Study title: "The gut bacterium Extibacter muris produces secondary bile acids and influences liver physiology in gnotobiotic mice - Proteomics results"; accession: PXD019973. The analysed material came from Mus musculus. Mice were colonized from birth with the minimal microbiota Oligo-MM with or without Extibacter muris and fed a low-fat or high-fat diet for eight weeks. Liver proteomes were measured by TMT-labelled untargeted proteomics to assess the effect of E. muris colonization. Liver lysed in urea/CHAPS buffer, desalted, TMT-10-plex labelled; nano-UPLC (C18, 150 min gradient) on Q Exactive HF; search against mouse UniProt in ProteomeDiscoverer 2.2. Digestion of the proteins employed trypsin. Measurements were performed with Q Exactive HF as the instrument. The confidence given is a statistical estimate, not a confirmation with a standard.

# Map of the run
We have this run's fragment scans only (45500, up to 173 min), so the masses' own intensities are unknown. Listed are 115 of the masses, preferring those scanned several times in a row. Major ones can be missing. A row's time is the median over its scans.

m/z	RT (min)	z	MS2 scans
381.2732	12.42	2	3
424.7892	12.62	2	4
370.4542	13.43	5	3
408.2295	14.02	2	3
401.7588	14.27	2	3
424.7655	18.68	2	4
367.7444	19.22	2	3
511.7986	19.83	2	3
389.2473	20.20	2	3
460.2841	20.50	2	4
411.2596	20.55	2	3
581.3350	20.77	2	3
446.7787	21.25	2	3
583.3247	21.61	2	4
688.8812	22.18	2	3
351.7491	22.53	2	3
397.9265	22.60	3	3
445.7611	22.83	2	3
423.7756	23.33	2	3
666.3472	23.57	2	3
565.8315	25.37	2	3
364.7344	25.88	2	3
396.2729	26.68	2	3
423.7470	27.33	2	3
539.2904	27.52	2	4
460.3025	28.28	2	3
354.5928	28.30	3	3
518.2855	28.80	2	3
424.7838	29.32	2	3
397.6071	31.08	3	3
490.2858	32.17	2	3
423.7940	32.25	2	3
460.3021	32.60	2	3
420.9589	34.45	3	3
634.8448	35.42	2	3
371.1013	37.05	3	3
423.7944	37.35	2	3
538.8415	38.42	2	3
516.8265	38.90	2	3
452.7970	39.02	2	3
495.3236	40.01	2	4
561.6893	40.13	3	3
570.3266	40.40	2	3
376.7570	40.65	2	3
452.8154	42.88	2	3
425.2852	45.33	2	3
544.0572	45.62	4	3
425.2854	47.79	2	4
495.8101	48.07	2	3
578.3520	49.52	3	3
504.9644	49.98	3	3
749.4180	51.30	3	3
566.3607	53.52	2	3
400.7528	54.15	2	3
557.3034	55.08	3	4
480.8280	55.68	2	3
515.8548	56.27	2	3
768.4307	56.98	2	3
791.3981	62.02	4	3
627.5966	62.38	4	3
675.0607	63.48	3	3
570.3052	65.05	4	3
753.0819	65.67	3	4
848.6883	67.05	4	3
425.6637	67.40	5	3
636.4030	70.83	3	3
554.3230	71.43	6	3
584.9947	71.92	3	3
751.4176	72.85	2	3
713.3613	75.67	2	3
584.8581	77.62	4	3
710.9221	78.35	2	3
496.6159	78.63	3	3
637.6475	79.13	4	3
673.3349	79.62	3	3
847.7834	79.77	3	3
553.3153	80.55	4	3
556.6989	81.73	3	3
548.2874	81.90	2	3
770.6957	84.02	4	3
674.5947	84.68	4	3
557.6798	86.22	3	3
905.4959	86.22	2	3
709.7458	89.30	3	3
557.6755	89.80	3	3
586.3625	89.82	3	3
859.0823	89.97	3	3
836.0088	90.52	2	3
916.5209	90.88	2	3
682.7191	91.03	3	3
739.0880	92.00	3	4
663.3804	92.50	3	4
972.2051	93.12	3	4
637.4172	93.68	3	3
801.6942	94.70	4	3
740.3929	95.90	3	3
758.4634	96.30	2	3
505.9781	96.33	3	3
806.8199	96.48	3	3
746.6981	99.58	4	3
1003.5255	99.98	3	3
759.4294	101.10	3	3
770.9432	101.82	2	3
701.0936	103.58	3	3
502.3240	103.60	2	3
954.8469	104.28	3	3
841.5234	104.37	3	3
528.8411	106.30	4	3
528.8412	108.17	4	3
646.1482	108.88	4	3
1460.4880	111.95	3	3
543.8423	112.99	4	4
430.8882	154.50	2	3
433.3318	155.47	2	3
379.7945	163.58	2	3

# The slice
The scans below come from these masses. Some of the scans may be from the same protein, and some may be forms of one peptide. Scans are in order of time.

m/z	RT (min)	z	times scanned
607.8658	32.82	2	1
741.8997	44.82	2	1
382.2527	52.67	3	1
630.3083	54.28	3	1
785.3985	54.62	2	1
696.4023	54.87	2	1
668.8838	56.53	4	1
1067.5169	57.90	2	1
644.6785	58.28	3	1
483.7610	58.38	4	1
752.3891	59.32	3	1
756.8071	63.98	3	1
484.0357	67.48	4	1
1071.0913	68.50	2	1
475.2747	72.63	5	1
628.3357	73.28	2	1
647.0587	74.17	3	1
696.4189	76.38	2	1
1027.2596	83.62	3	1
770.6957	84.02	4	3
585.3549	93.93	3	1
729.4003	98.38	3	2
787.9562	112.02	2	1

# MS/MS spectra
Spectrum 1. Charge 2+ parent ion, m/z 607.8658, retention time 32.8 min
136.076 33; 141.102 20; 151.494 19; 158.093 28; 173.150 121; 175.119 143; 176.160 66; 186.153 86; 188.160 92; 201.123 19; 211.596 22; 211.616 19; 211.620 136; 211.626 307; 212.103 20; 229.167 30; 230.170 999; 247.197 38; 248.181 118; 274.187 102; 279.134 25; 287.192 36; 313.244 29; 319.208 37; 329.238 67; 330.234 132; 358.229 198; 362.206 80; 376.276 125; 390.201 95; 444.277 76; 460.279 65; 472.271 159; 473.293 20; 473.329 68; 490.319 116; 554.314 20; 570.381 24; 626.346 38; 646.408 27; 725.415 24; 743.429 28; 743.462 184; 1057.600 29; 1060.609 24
Assignments: y1 (376.276), y2 (490.319), y4 (646.408), y5 (743.462), b1 (358.229), b2 (472.271), b4 (626.346), b5 (725.415), y2-NH3 (473.293), a1 (330.234), a2 (444.277), tag ion (230.170)
Peptide matches:
#1 [TMT6plex]-QNPGVNK[TMT6plex] (0.99)
Protein: Protein transport protein Sec16A (Sec16a, E9QAT4)

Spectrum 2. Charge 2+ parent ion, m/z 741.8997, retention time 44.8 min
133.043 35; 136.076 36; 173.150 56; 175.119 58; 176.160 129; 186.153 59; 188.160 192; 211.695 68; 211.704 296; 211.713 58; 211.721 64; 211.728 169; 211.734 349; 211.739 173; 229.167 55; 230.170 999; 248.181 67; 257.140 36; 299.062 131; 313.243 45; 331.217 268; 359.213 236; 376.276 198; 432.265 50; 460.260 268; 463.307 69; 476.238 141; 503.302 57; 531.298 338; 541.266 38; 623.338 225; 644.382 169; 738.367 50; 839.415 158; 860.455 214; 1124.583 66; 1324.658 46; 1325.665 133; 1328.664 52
Assignments: y1 (376.276), y2 (463.307), y3 (623.338), y4 (738.367), y5 (839.415), y8 (1124.583), b1 (359.213), b2 (460.260), b3 (531.298), b4 (644.382), b6 (860.455), a1 (331.217), a2 (432.265), a3 (503.302), imm. C(cam) (133.043), tag ion (230.170)
Peptide matches:
#1 [TMT6plex]-ETAITDC[Carbamidomethyl]SK[TMT6plex] (0.99)
Protein: Tetratricopeptide repeat protein 1 (Ttc1, Q91Z38)

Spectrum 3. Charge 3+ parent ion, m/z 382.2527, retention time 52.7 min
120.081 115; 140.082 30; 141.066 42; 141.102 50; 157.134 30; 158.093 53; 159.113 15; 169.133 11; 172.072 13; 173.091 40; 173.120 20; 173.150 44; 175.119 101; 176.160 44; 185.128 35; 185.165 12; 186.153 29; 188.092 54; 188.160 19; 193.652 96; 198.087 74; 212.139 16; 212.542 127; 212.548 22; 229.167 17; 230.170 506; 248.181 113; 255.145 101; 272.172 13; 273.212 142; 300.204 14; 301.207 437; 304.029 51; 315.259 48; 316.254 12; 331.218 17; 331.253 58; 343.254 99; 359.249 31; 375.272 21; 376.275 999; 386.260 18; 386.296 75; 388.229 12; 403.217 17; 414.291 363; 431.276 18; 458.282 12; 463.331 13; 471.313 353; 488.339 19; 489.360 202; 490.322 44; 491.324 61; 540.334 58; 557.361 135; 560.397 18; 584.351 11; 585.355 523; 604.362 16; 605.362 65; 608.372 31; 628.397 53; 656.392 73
Assignments: y1 (376.275), y2 (489.360), y3 (560.397), b1 (301.207), b2 (414.291), b3 (471.313), b4 (585.355), b5 (656.392), y1-NH3 (359.249), a1 (273.212), a2 (386.296), a4 (557.361), a5 (628.397), int AL-CO (157.134), int GN (172.072), int AL (185.128), tag ion (230.170)
Peptide matches:
#1 [TMT6plex]-AIGNALK[TMT6plex] (0.98)
Protein: ATP synthase peripheral stalk subunit d, mitochondrial (Atp5pd, Q9DCX2)

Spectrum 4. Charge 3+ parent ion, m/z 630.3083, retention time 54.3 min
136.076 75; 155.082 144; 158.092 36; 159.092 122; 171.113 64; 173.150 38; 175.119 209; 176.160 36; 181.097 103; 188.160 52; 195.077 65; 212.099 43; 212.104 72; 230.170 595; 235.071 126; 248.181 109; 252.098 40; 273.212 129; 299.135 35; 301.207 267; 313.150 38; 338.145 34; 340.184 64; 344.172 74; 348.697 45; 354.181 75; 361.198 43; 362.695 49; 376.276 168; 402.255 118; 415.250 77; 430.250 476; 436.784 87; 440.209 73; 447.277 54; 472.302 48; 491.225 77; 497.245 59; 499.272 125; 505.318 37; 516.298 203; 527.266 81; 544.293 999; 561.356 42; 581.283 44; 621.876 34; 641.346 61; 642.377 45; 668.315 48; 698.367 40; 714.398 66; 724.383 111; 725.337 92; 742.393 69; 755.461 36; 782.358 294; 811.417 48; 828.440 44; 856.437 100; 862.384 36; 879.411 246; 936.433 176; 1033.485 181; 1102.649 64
Assignments: y1 (175.119), y2 (361.198), y4 (581.283), y5 (668.315), y6 (725.337), y7 (782.358), y8 (879.411), y8++ (440.209), y9 (936.433), y10 (1033.485), b1 (301.207), b2 (430.250), b3 (544.293), b4 (641.346), b5 (742.393), b6 (856.437), y1-NH3 (158.092), y2-NH3 (344.172), y8-NH3 (862.384), b3-NH3 (527.266), b5-H2O (724.383), a1 (273.212), a2 (402.255), a3 (516.298), a5 (714.398), a6 (828.440), int PG (155.082), int NP (212.104), int PGGS (299.135), int NPT (313.150), imm. Y (136.076), imm. W (159.092), tag ion (230.170)
Peptide matches:
#1 [TMT6plex]-AENPTNPGPGGSGYWR (0.99)
Protein: Fibrinogen alpha chain (Fga, E9PV24)

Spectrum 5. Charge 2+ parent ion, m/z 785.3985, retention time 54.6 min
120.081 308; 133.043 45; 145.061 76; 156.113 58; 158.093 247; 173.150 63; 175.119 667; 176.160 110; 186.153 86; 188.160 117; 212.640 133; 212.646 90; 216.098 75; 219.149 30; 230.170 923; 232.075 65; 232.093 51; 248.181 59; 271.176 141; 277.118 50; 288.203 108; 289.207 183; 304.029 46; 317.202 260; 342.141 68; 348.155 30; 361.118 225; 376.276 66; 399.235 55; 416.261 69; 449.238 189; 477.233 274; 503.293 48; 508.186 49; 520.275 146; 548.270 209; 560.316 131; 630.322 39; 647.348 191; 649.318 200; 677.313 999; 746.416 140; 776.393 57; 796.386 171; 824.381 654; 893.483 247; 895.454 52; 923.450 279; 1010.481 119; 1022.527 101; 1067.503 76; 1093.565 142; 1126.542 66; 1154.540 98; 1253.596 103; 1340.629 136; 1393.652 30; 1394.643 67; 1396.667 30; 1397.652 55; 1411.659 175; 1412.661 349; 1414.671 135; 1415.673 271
Assignments: y1 (175.119), y2 (288.203), y3 (416.261), y4 (503.293), y5 (560.316), y6 (647.348), y7 (746.416), y8 (893.483), y9 (1022.527), y10 (1093.565), y11 (1253.596), b1 (317.202), b2 (477.233), b3 (548.270), b4 (677.313), b5 (824.381), b6 (923.450), b7 (1010.481), b8 (1067.503), b9 (1154.540), y1-NH3 (158.093), y2-NH3 (271.176), y3-NH3 (399.235), y6-NH3 (630.322), a1 (289.207), a2 (449.238), a3 (520.275), a4 (649.318), a5 (796.386), a6 (895.454), a9 (1126.542), parent-H2O++ (776.393), int SG (145.061), int SQ (216.098), int C[Carbamidomethyl]A (232.075), int SGS (232.093), int EF (277.118), int AEF (348.155), int C[Carbamidomethyl]AE (361.118), int C[Carbamidomethyl]AEF (508.186), imm. F (120.081), imm. C(cam) (133.043), tag ion (230.170)
Peptide matches:
#1 [TMT6plex]-SC[Carbamidomethyl]AEFVSGSQLR (0.99)
Protein: ATP synthase peripheral stalk subunit d, mitochondrial (Atp5pd, Q9DCX2)

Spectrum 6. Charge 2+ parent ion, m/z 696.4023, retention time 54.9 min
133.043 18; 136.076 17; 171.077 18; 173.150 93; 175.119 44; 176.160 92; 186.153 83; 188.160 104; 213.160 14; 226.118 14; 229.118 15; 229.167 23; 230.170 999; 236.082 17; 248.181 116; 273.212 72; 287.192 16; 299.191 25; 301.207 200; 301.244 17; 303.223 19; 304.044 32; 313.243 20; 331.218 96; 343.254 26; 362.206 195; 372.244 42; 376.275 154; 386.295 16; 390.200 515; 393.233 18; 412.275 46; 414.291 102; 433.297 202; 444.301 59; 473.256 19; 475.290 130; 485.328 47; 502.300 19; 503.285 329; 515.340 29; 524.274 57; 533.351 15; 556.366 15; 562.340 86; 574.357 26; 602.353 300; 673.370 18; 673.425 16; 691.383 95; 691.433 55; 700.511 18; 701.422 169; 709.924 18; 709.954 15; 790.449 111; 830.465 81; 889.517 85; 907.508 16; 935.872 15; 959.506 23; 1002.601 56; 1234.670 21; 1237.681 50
Assignments: y1 (376.275), y2 (433.297), y3 (562.340), y4 (691.383), y5 (790.449), y6 (889.517), y7 (1002.601), b1 (390.200), b2 (503.285), b3 (602.353), b4 (701.422), b5 (830.465), b6 (959.506), y4-H2O (673.370), a1 (362.206), a2 (475.290), a3 (574.357), a4 (673.425), int IV (213.160), int VE (229.118), imm. C(cam) (133.043), tag ion (230.170)
Peptide matches:
#1 [TMT6plex]-C[Carbamidomethyl]IVVEEGK[TMT6plex] (0.99)
Protein: Destrin (Dstn, Q9R0P5)

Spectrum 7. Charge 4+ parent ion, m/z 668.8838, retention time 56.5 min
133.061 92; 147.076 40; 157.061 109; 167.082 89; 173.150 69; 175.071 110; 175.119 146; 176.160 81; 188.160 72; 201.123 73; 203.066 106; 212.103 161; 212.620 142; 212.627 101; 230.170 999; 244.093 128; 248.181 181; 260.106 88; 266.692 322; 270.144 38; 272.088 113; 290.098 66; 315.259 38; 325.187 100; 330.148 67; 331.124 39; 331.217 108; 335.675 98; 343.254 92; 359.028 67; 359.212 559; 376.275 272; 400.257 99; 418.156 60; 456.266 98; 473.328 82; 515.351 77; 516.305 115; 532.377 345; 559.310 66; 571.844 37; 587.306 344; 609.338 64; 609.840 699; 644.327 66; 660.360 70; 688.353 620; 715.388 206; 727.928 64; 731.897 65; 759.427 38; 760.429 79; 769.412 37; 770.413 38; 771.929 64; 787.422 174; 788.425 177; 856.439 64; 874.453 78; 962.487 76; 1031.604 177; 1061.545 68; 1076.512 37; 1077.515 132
Assignments: y1 (175.119), y2 (532.377), y2++ (266.692), y7 (1031.604), y11++ (727.928), b8++ (609.840), b10++ (715.388), b11++ (771.929), y2-NH3 (515.351), y4-NH3++ (359.212), int PNL (325.187), tag ion (230.170)
Peptide matches:
#1 [TMT6plex]-AASGTK[TMT6plex]EDPNLVPSISN[Deamidated]K[TMT6plex]R (0.80)
Protein: Cytochrome c oxidase subunit 5B, mitochondrial (Cox5b, P19536), if the peptide is right

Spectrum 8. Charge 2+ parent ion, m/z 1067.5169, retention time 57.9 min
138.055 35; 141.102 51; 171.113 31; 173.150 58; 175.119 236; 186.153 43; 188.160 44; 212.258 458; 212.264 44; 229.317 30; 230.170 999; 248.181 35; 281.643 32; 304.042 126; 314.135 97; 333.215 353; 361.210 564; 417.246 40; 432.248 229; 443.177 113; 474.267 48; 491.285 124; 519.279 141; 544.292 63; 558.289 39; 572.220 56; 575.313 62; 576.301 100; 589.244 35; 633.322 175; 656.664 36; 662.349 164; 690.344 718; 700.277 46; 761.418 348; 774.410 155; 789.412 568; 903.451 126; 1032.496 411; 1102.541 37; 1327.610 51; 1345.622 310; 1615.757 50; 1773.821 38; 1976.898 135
Assignments: y1 (175.119), y3 (417.246), y4 (474.267), y5 (575.313), y7 (774.410), y8 (903.451), y9 (1032.496), y12 (1345.622), y16 (1615.757), y18 (1773.821), b1 (361.210), b2 (432.248), b3 (519.279), b4 (576.301), b5 (633.322), b6 (690.344), b7 (789.412), b10 (1102.541), y12-H2O (1327.610), b4-H2O (558.289), a1 (333.215), a3 (491.285), a6 (662.349), a7 (761.418), int GL (171.113), int PTD (314.135), int PTDE (443.177), int PTDEE (572.220), int PTDEEQ (700.277), tag ion (230.170)
Peptide matches:
#1 [TMT6plex]-MASGGGVPTDEEQATGLER (0.99)
Protein: Cytochrome c oxidase subunit 5B, mitochondrial (Cox5b, P19536)

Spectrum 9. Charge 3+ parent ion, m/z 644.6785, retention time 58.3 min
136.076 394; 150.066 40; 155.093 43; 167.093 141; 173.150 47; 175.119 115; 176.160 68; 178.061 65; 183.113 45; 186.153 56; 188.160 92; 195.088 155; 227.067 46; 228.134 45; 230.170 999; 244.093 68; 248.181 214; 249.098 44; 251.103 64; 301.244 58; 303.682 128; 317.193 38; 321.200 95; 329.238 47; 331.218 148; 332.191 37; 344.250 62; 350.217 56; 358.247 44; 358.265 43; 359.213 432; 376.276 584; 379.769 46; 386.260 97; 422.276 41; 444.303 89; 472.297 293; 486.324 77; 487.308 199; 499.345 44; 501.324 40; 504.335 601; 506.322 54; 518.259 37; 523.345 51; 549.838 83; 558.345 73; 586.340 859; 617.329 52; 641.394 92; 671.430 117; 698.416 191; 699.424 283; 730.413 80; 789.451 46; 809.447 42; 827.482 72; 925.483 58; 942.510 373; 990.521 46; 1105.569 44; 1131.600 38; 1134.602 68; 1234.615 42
Assignments: y1 (376.276), y2 (504.335), y3 (641.394), y3++ (321.200), y4 (698.416), y6 (990.521), b1 (359.213), b2 (472.297), b3 (586.340), b4 (699.424), b5 (827.482), b6 (942.510), b7 (1105.569), b8 (1234.615), y1-H2O (358.265), y2-H2O (486.324), y2-NH3 (487.308), y5-H2O (809.447), b6-NH3 (925.483), a1 (331.218), a2 (444.303), a3 (558.345), a4 (671.430), int GH-CO (167.093), int GH (195.088), int IN (228.134), int QD (244.093), imm. Y (136.076), tag ion (230.170)
Peptide matches:
#1 [TMT6plex]-EINLQDYEGHQK[TMT6plex] (0.99)
Protein: Fibrinogen alpha chain (Fga, E9PV24)

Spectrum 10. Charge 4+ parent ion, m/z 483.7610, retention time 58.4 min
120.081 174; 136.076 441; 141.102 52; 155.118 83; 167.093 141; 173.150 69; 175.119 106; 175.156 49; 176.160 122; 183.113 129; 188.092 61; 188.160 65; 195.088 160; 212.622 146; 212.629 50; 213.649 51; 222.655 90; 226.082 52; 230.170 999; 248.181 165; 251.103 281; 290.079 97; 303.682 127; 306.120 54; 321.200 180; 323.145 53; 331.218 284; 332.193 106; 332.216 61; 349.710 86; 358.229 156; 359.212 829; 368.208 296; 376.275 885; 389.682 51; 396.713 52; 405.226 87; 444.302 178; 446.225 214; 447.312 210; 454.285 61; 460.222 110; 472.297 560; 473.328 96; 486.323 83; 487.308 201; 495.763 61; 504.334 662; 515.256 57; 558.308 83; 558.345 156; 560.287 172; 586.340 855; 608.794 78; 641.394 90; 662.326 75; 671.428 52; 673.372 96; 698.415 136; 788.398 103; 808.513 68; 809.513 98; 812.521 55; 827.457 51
The same neutral mass as scan 9, in a different charge state and at about the same time. Shared peaks include that scan's b1, b2, b3, y1, y2, y3, y3++ and y4.
Assignments: y1 (376.275), y2 (504.334), y3 (641.394), y3++ (321.200), y4 (698.415), y4++ (349.710), y5 (827.457), y6++ (495.763), b1 (359.212), b2 (472.297), b3 (586.340), y2-H2O (486.323), y2-NH3 (487.308), y5-H2O++ (405.226), y8-NH3++ (608.794), b2-H2O (454.285), a1 (331.218), a2 (444.302), a3 (558.345), int GH-CO (167.093), int GH (195.088), int GHQ (323.145), imm. Y (136.076), tag ion (230.170)
Peptide matches:
#1 [TMT6plex]-EINLQDYEGHQK[TMT6plex] (0.99)
Protein: Fibrinogen alpha chain (Fga, E9PV24)

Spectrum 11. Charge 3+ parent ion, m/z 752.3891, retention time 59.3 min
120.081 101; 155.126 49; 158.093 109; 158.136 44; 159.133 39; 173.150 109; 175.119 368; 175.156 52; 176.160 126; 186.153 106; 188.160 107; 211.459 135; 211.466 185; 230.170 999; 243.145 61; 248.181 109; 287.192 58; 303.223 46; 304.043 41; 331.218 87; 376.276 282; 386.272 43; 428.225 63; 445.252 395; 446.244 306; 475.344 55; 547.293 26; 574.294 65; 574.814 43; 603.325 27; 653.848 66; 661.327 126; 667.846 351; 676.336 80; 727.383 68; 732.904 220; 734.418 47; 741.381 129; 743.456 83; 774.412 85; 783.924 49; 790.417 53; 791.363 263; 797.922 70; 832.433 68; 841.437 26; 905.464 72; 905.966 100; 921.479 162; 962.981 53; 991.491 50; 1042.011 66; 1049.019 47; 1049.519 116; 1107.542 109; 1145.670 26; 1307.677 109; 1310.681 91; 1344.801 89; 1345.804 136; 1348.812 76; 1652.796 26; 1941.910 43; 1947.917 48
Assignments: y1 (175.119), y5 (445.252), y6 (574.294), y7 (661.327), y8 (774.412), y9 (921.479), y11 (1107.542), y12++ (732.904), y13++ (790.417), y15++ (905.464), b1 (331.218), b2 (446.244), b3 (547.293), b4 (676.336), b5 (791.363), b6++ (574.814), b7++ (603.325), b8++ (667.846), b9++ (741.381), b10++ (797.922), b11++ (841.437), b12++ (905.966), b14++ (962.981), b15++ (991.491), y1-NH3 (158.093), y5-NH3 (428.225), b11-H2O++ (832.433), a1 (303.223), imm. F (120.081), tag ion (230.170)
Peptide matches:
#1 [TMT6plex]-TDTEDK[TMT6plex]GEFLSEGGGVR (0.99)
Protein: Fibrinogen alpha chain (Fga, E9PV24)

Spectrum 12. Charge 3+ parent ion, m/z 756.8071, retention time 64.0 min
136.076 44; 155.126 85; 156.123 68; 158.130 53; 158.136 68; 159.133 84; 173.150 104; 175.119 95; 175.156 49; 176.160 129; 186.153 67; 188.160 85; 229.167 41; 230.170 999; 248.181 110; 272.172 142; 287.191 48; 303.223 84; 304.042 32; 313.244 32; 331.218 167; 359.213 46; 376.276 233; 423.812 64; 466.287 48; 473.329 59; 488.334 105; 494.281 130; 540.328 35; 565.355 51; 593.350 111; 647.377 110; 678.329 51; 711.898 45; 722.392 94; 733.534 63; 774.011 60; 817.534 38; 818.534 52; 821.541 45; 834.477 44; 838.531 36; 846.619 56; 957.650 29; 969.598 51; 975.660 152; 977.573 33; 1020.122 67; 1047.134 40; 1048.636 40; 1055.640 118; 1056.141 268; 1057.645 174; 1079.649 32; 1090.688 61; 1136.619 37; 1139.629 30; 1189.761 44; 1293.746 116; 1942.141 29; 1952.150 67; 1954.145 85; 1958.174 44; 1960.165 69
Assignments: y1 (376.276), y2 (733.534), y3 (846.619), y3++ (423.812), y4 (975.660), y4++ (488.334), y5 (1090.688), y6 (1189.761), y7++ (774.011), y8++ (838.531), y10++ (969.598), b1 (331.218), b2 (494.281), b3 (593.350), b4 (722.392), b5 (1079.649), b5++ (540.328), b7 (1293.746), b7++ (647.377), b8++ (711.898), y4-H2O (957.650), a1 (303.223), a2 (466.287), a3 (565.355), imm. Y (136.076), tag ion (230.170)
Peptide matches:
#1 [TMT6plex]-TYVEK[TMT6plex]VDELK[TMT6plex]K[TMT6plex] (0.99)
Protein: Acyl-CoA-binding protein (Dbi, P31786)

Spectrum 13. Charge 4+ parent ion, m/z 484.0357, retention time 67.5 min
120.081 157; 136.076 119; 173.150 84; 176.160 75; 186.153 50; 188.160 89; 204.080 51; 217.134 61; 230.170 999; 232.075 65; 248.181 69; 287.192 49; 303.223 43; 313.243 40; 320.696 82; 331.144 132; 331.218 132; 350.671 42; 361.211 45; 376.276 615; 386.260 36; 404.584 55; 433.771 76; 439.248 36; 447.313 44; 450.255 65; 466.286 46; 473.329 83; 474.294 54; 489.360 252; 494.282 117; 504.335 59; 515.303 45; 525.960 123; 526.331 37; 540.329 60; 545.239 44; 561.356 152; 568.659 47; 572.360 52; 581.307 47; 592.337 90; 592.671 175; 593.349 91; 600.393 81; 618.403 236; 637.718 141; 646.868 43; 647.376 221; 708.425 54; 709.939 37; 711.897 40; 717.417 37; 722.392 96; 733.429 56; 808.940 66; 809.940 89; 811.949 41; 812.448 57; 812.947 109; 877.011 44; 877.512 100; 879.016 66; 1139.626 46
Relative to scan 12, the neutral mass is about 335.29 Da lighter. Shared peaks include scan 12's b1, b2, b3, b4, b5++, b7++ and y1. Shifted by that mass, divided by the ion's charge: scan 12's y4++ to 320.696 (y3++ here).
Assignments: y1 (376.276), y2 (489.360), y3++ (320.696), y6+++ (404.584), b1 (331.218), b2 (494.282), b3 (593.349), b4 (722.392), b5++ (540.329), b7++ (647.376), a1 (303.223), a2 (466.286), int K[TMT6plex]VD (572.360), imm. Y (136.076), tag ion (230.170)
Peptide matches:
#1 [TMT6plex]-TYVEK[TMT6plex]VDELK[TMT6plex], carrying a sodium ion in place of a proton (+21.982 Da) at an undetermined site (0.90)
Protein: Acyl-CoA-binding protein (Dbi, P31786)

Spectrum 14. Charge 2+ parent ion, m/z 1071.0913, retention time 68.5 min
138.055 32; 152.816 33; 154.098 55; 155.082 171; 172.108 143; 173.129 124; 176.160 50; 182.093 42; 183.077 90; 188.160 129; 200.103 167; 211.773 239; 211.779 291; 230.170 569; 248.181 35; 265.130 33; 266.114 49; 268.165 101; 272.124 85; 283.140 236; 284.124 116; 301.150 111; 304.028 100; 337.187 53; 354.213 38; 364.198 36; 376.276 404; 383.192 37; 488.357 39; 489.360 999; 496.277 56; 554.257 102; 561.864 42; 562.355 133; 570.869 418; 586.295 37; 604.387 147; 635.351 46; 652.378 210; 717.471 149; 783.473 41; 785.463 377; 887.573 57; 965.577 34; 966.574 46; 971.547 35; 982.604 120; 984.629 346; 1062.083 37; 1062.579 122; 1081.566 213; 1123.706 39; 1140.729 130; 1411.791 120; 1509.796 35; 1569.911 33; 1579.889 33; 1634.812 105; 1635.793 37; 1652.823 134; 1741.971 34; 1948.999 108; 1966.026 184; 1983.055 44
Assignments: y1 (376.276), y2 (489.360), y3 (604.387), y4 (717.471), y6 (887.573), y7 (984.629), y8 (1140.729), y12 (1569.911), y12++ (785.463), y14 (1741.971), y16++ (971.547), b2 (200.103), b3 (301.150), b16 (1652.823), y8-NH3 (1123.706), b2-H2O (182.093), b2-NH3 (183.077), b3-H2O (283.140), b3-NH3 (284.124), b4-NH3 (383.192), b6-H2O (554.257), b16-H2O (1634.812), b16-NH3 (1635.793), a2 (172.108), parent-H2O++ (1062.083), parent-NH3++ (1062.579), int PG (155.082), int PGL (268.165), int VGD (272.124), int PGLLD (496.277), tag ion (230.170)
Peptide matches:
#1 QATVGDVNTDRPGLLDLK[TMT6plex] (0.99)
Protein: Acyl-CoA-binding protein (Dbi, P31786)

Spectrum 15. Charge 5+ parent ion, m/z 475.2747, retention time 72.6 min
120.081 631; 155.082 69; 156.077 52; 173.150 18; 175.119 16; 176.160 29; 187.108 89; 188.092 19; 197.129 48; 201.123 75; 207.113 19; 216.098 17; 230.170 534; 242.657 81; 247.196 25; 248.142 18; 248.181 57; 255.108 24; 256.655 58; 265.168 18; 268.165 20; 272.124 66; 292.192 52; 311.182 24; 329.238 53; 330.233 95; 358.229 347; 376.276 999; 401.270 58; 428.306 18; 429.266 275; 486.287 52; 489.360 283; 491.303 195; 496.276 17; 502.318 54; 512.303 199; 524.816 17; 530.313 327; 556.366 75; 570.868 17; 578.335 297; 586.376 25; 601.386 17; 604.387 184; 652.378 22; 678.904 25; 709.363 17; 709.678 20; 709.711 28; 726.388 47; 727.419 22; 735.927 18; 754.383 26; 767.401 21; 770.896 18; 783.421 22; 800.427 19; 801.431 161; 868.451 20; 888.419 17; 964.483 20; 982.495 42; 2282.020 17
Assignments: y1 (376.276), y2 (489.360), y3 (604.387), y8++ (570.868), y10++ (678.904), y11++ (735.927), b1 (358.229), b2 (429.266), b3 (530.313), b6 (801.431), b13++ (770.896), y3-H2O (586.376), y11-NH3++ (727.419), b3-H2O (512.303), b6-H2O (783.421), a1 (330.233), a2 (401.270), a3 (502.318), int PG (155.082), int TV (201.123), int NT (216.098), int PGL (268.165), int VGD (272.124), int RPG (311.182), int PGLLD (496.276), tag ion (230.170)
Peptide matches:
#1 [TMT6plex]-QATVGDVNTDRPGLLDLK[TMT6plex] as its M+2 isotope (0.99)
Protein: Acyl-CoA-binding protein (Dbi, P31786)

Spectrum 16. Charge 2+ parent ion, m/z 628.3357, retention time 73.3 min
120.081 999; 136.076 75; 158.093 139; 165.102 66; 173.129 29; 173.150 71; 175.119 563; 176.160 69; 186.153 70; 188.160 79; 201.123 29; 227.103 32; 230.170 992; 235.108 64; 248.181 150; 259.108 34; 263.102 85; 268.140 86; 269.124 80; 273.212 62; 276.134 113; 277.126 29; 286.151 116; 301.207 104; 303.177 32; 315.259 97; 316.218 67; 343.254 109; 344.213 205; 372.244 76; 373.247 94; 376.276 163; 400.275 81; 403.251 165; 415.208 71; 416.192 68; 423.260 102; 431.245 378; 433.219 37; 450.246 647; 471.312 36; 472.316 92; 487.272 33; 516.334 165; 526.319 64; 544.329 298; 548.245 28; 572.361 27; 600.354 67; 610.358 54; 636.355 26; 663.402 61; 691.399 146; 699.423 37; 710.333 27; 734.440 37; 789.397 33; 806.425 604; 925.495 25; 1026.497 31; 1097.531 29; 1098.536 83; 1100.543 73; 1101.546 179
Assignments: y1 (175.119), y2 (303.177), y3 (450.246), b1 (344.213), b2 (431.245), b3 (544.329), b4 (691.399), b5 (806.425), y1-NH3 (158.093), y2-NH3 (286.151), y3-NH3 (433.219), y4-NH3 (548.245), b3-H2O (526.319), b5-NH3 (789.397), a1 (316.218), a2 (403.251), a3 (516.334), a4 (663.402), int SL-CO (173.129), int SL (201.123), int FD-CO (235.108), int FD (263.102), int FQ (276.134), imm. F (120.081), tag ion (230.170)
Peptide matches:
#1 [TMT6plex]-NSLFDFQR (0.99)
Protein: Fibrinogen alpha chain (Fga, E9PV24)

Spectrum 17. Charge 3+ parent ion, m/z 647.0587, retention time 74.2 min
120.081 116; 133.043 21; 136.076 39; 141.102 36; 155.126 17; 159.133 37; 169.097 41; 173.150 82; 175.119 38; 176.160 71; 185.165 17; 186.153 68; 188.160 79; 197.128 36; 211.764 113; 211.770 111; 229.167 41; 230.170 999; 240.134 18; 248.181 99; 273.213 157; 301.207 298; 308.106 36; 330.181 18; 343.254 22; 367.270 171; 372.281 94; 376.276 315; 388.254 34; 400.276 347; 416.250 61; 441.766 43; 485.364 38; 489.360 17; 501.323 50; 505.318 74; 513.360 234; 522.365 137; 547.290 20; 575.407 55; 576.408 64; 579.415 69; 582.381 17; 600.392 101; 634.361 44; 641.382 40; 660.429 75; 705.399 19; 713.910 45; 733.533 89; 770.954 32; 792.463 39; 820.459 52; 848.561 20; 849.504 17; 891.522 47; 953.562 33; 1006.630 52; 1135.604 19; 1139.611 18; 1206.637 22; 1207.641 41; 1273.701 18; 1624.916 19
Assignments: y1 (376.276), y2 (733.533), y2++ (367.270), y3 (848.561), y5 (1006.630), y8++ (713.910), b1 (301.207), b2 (400.276), b3 (513.360), b4 (660.429), b5 (820.459), b9 (1206.637), y8-NH3++ (705.399), a1 (273.213), a2 (372.281), a3 (485.364), a5 (792.463), parent-NH3+++ (641.382), int FC[Carbamidomethyl] (308.106), imm. F (120.081), imm. C(cam) (133.043), tag ion (230.170)
Peptide matches:
#1 [TMT6plex]-AVIFC[Carbamidomethyl]LSADK[TMT6plex]K[TMT6plex] (0.99)
Protein: Destrin (Dstn, Q9R0P5)
Likely also present: [TMT6plex]-LASVPAGGAVAVSAAPGSAAPAAGSAPAAAEEK[TMT6plex], 5+, precursor 647.36. Ions: b3 (501.323), y2 (505.318), b4 (600.392), y3 (634.361), b9 (953.562)

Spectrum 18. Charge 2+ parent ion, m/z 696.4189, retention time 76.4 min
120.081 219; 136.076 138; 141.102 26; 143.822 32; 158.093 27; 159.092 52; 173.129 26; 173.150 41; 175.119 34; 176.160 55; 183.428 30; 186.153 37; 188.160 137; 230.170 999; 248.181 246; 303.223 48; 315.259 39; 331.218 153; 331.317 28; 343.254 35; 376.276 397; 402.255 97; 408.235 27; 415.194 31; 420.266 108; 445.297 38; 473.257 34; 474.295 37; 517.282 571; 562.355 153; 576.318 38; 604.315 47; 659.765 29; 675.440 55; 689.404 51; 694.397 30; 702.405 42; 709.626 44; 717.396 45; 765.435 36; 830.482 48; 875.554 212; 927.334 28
Assignments: y1 (376.276), y2 (562.355), y3 (675.440), y5 (875.554), b3 (517.282), b4 (604.315), b5 (717.396), b6 (830.482), a1 (331.218), a4 (576.318), a5 (689.404), imm. W (159.092), tag ion (230.170)
Peptide matches:
#1 [TMT6plex]-ESASLLWK[TMT6plex] (0.95)
Protein: Protein transport protein Sec16A (Sec16a, E9QAT4)

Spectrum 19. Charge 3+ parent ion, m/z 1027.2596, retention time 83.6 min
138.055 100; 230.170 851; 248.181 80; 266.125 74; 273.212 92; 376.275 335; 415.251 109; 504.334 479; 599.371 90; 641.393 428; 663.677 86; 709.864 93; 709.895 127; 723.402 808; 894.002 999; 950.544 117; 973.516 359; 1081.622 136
Assignments: y1 (376.275), y2 (504.334), y3 (641.393), y7 (1081.622), b3 (415.251), b5 (599.371), b9 (973.516), b11++ (723.402), b14++ (894.002), b15++ (950.544), a1 (273.212), int HQ (266.125), tag ion (230.170)
Peptide matches:
#1 [TMT6plex]-AGGLATTGDK[TMT6plex]DILDIVPTEIHQK[TMT6plex] (0.90)
Protein: Fructose-1,6-bisphosphatase 1 (Fbp1, Q9QXD6)

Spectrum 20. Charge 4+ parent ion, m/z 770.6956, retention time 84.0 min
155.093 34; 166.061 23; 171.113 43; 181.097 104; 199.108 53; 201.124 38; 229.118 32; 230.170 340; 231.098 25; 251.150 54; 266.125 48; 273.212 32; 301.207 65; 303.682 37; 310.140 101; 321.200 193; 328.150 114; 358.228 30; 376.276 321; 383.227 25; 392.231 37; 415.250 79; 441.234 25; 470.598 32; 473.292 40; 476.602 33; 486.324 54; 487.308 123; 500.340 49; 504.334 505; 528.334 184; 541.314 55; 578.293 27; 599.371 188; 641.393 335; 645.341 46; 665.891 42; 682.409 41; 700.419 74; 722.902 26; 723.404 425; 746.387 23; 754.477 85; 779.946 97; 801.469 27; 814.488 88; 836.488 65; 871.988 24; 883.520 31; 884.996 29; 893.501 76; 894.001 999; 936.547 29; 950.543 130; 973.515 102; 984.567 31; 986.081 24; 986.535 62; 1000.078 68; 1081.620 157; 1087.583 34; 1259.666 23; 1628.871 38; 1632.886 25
Same neutral mass as scan 19, in a different charge state and at about the same time. Shared peaks include scan 19's b9, b11++, b14++, b15++, y1, y2, y3 and y7.
Assignments: y1 (376.276), y2 (504.334), y3 (641.393), y3++ (321.200), y4 (754.477), y5 (883.520), y6 (984.567), y7 (1081.620), y7++ (541.314), b1 (301.207), b2 (358.228), b3 (415.250), b4 (528.334), b5 (599.371), b6 (700.419), b7 (801.469), b9 (973.515), b10++ (665.891), b11++ (723.404), b12++ (779.946), b13++ (836.488), b14++ (894.001), b15++ (950.543), b16++ (1000.078), y2-H2O (486.324), y2-NH3 (487.308), b6-H2O (682.409), b14-H2O++ (884.996), a1 (273.212), a4 (500.340), int GL (171.113), int PT-H2O (181.097), int PT (199.108), int DI-CO (201.124), int DI (229.118), int TE (231.098), int IH (251.150), int HQ (266.125), int PTE-H2O (310.140), int PTE (328.150), int PTEI (441.234), int DK[TMT6plex] (473.292), int PTEIH (578.293), int GDK[TMT6plex]D (645.341), tag ion (230.170)
Peptide matches:
#1 [TMT6plex]-AGGLATTGDK[TMT6plex]DILDIVPTEIHQK[TMT6plex] (0.99)
Protein: Fructose-1,6-bisphosphatase 1 (Fbp1, Q9QXD6)

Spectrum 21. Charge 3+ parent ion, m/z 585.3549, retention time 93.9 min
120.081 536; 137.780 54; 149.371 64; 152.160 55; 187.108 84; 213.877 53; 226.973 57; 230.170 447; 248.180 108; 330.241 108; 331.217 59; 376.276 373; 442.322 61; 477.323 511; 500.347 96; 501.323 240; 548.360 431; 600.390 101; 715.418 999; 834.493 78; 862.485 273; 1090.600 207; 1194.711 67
Assignments: none
Peptide matches: no peptide assigned

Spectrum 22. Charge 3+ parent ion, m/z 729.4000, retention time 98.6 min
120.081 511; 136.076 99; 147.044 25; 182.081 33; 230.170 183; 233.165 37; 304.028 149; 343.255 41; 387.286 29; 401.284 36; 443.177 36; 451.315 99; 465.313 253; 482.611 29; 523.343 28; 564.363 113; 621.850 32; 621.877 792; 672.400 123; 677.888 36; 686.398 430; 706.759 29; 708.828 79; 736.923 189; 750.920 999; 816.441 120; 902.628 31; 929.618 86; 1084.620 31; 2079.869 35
Assignments: y1 (182.081), b1 (343.255), b3++ (401.284), b4 (929.618), b4++ (465.313), b6++ (564.363), b7++ (621.877), b8++ (686.398), b9++ (750.920), b10++ (816.441), b8-NH3++ (677.888), int PTDE (443.177), imm. F (120.081), imm. Y (136.076), tag ion (230.170)
Peptide matches:
#1 [TMT6plex]-LK[TMT6plex]TQPTDEEMLFIY (0.99)
Protein: Acyl-CoA-binding protein (Dbi, P31786)

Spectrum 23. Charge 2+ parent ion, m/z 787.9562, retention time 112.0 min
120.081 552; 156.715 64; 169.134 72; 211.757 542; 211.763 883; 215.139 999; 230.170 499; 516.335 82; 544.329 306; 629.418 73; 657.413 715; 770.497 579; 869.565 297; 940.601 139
Assignments: y2 (215.139), b4 (544.329), b5 (657.413), b6 (770.497), b7 (869.565), b8 (940.601), a4 (516.335), a5 (629.418), imm. F (120.081), tag ion (230.170)
Peptide matches:
#1 [TMT6plex]-LGGSLIVAFEGSPV (0.90)
Protein: Destrin (Dstn, Q9R0P5)

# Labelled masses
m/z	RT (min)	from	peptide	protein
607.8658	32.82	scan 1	[TMT6plex]-QNPGVNK[TMT6plex]	Sec16a
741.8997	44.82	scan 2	[TMT6plex]-ETAITDC[Carbamidomethyl]SK[TMT6plex]	Ttc1
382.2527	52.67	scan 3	[TMT6plex]-AIGNALK[TMT6plex]	Atp5pd
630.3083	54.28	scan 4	[TMT6plex]-AENPTNPGPGGSGYWR	Fga
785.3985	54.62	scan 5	[TMT6plex]-SC[Carbamidomethyl]AEFVSGSQLR	Atp5pd
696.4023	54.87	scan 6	[TMT6plex]-C[Carbamidomethyl]IVVEEGK[TMT6plex]	Dstn
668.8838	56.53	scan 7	[TMT6plex]-AASGTK[TMT6plex]EDPNLVPSISN[Deamidated]K[TMT6plex]R (uncertain)	Cox5b, if the peptide is right
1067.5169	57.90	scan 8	[TMT6plex]-MASGGGVPTDEEQATGLER	Cox5b
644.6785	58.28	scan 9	[TMT6plex]-EINLQDYEGHQK[TMT6plex]	Fga
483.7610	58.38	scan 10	[TMT6plex]-EINLQDYEGHQK[TMT6plex]	Fga
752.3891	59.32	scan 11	[TMT6plex]-TDTEDK[TMT6plex]GEFLSEGGGVR	Fga
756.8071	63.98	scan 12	[TMT6plex]-TYVEK[TMT6plex]VDELK[TMT6plex]K[TMT6plex]	Dbi
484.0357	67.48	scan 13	[TMT6plex]-TYVEK[TMT6plex]VDELK[TMT6plex] + a sodium ion in place of a proton (+21.982 Da) (site open)	Dbi
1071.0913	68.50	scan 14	QATVGDVNTDRPGLLDLK[TMT6plex]	Dbi
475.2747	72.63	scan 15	[TMT6plex]-QATVGDVNTDRPGLLDLK[TMT6plex] as its M+2 isotope	Dbi
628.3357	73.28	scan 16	[TMT6plex]-NSLFDFQR	Fga
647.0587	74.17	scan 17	[TMT6plex]-AVIFC[Carbamidomethyl]LSADK[TMT6plex]K[TMT6plex]	Dstn
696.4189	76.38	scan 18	[TMT6plex]-ESASLLWK[TMT6plex]	Sec16a
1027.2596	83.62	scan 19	[TMT6plex]-AGGLATTGDK[TMT6plex]DILDIVPTEIHQK[TMT6plex]	Fbp1
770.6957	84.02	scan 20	[TMT6plex]-AGGLATTGDK[TMT6plex]DILDIVPTEIHQK[TMT6plex]	Fbp1
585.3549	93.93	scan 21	not assigned	-
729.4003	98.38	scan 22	[TMT6plex]-LK[TMT6plex]TQPTDEEMLFIY	Dbi
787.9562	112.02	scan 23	[TMT6plex]-LGGSLIVAFEGSPV	Dstn

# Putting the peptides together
- Scans 1 and 18: 2 peptides of Protein transport protein Sec16A (Sec16a, E9QAT4). These scans cover residues 316-322 and 1547-1554 of its 2357 residues.
- Scans 3 and 5: 2 peptides of ATP synthase peripheral stalk subunit d, mitochondrial (Atp5pd, Q9DCX2). These scans cover residues 26-32 and 100-111 of its 161 residues.
- Scans 4, 9, 10, 11 and 16: 4 peptides of Fibrinogen alpha chain (Fga, E9PV24). These scans cover residues 20-36, 91-98, 192-203 and 296-311 of its 789 residues.
- Scans 6, 17 and 23: 3 peptides of Destrin (Dstn, Q9R0P5). These scans cover residues 35-53 and 152-165 of its 165 residues.
- Scans 12, 13, 14, 15 and 22: 4 peptides of Acyl-CoA-binding protein (Dbi, P31786). These scans cover residues 16-29, 34-51 and 73-83 of its 87 residues.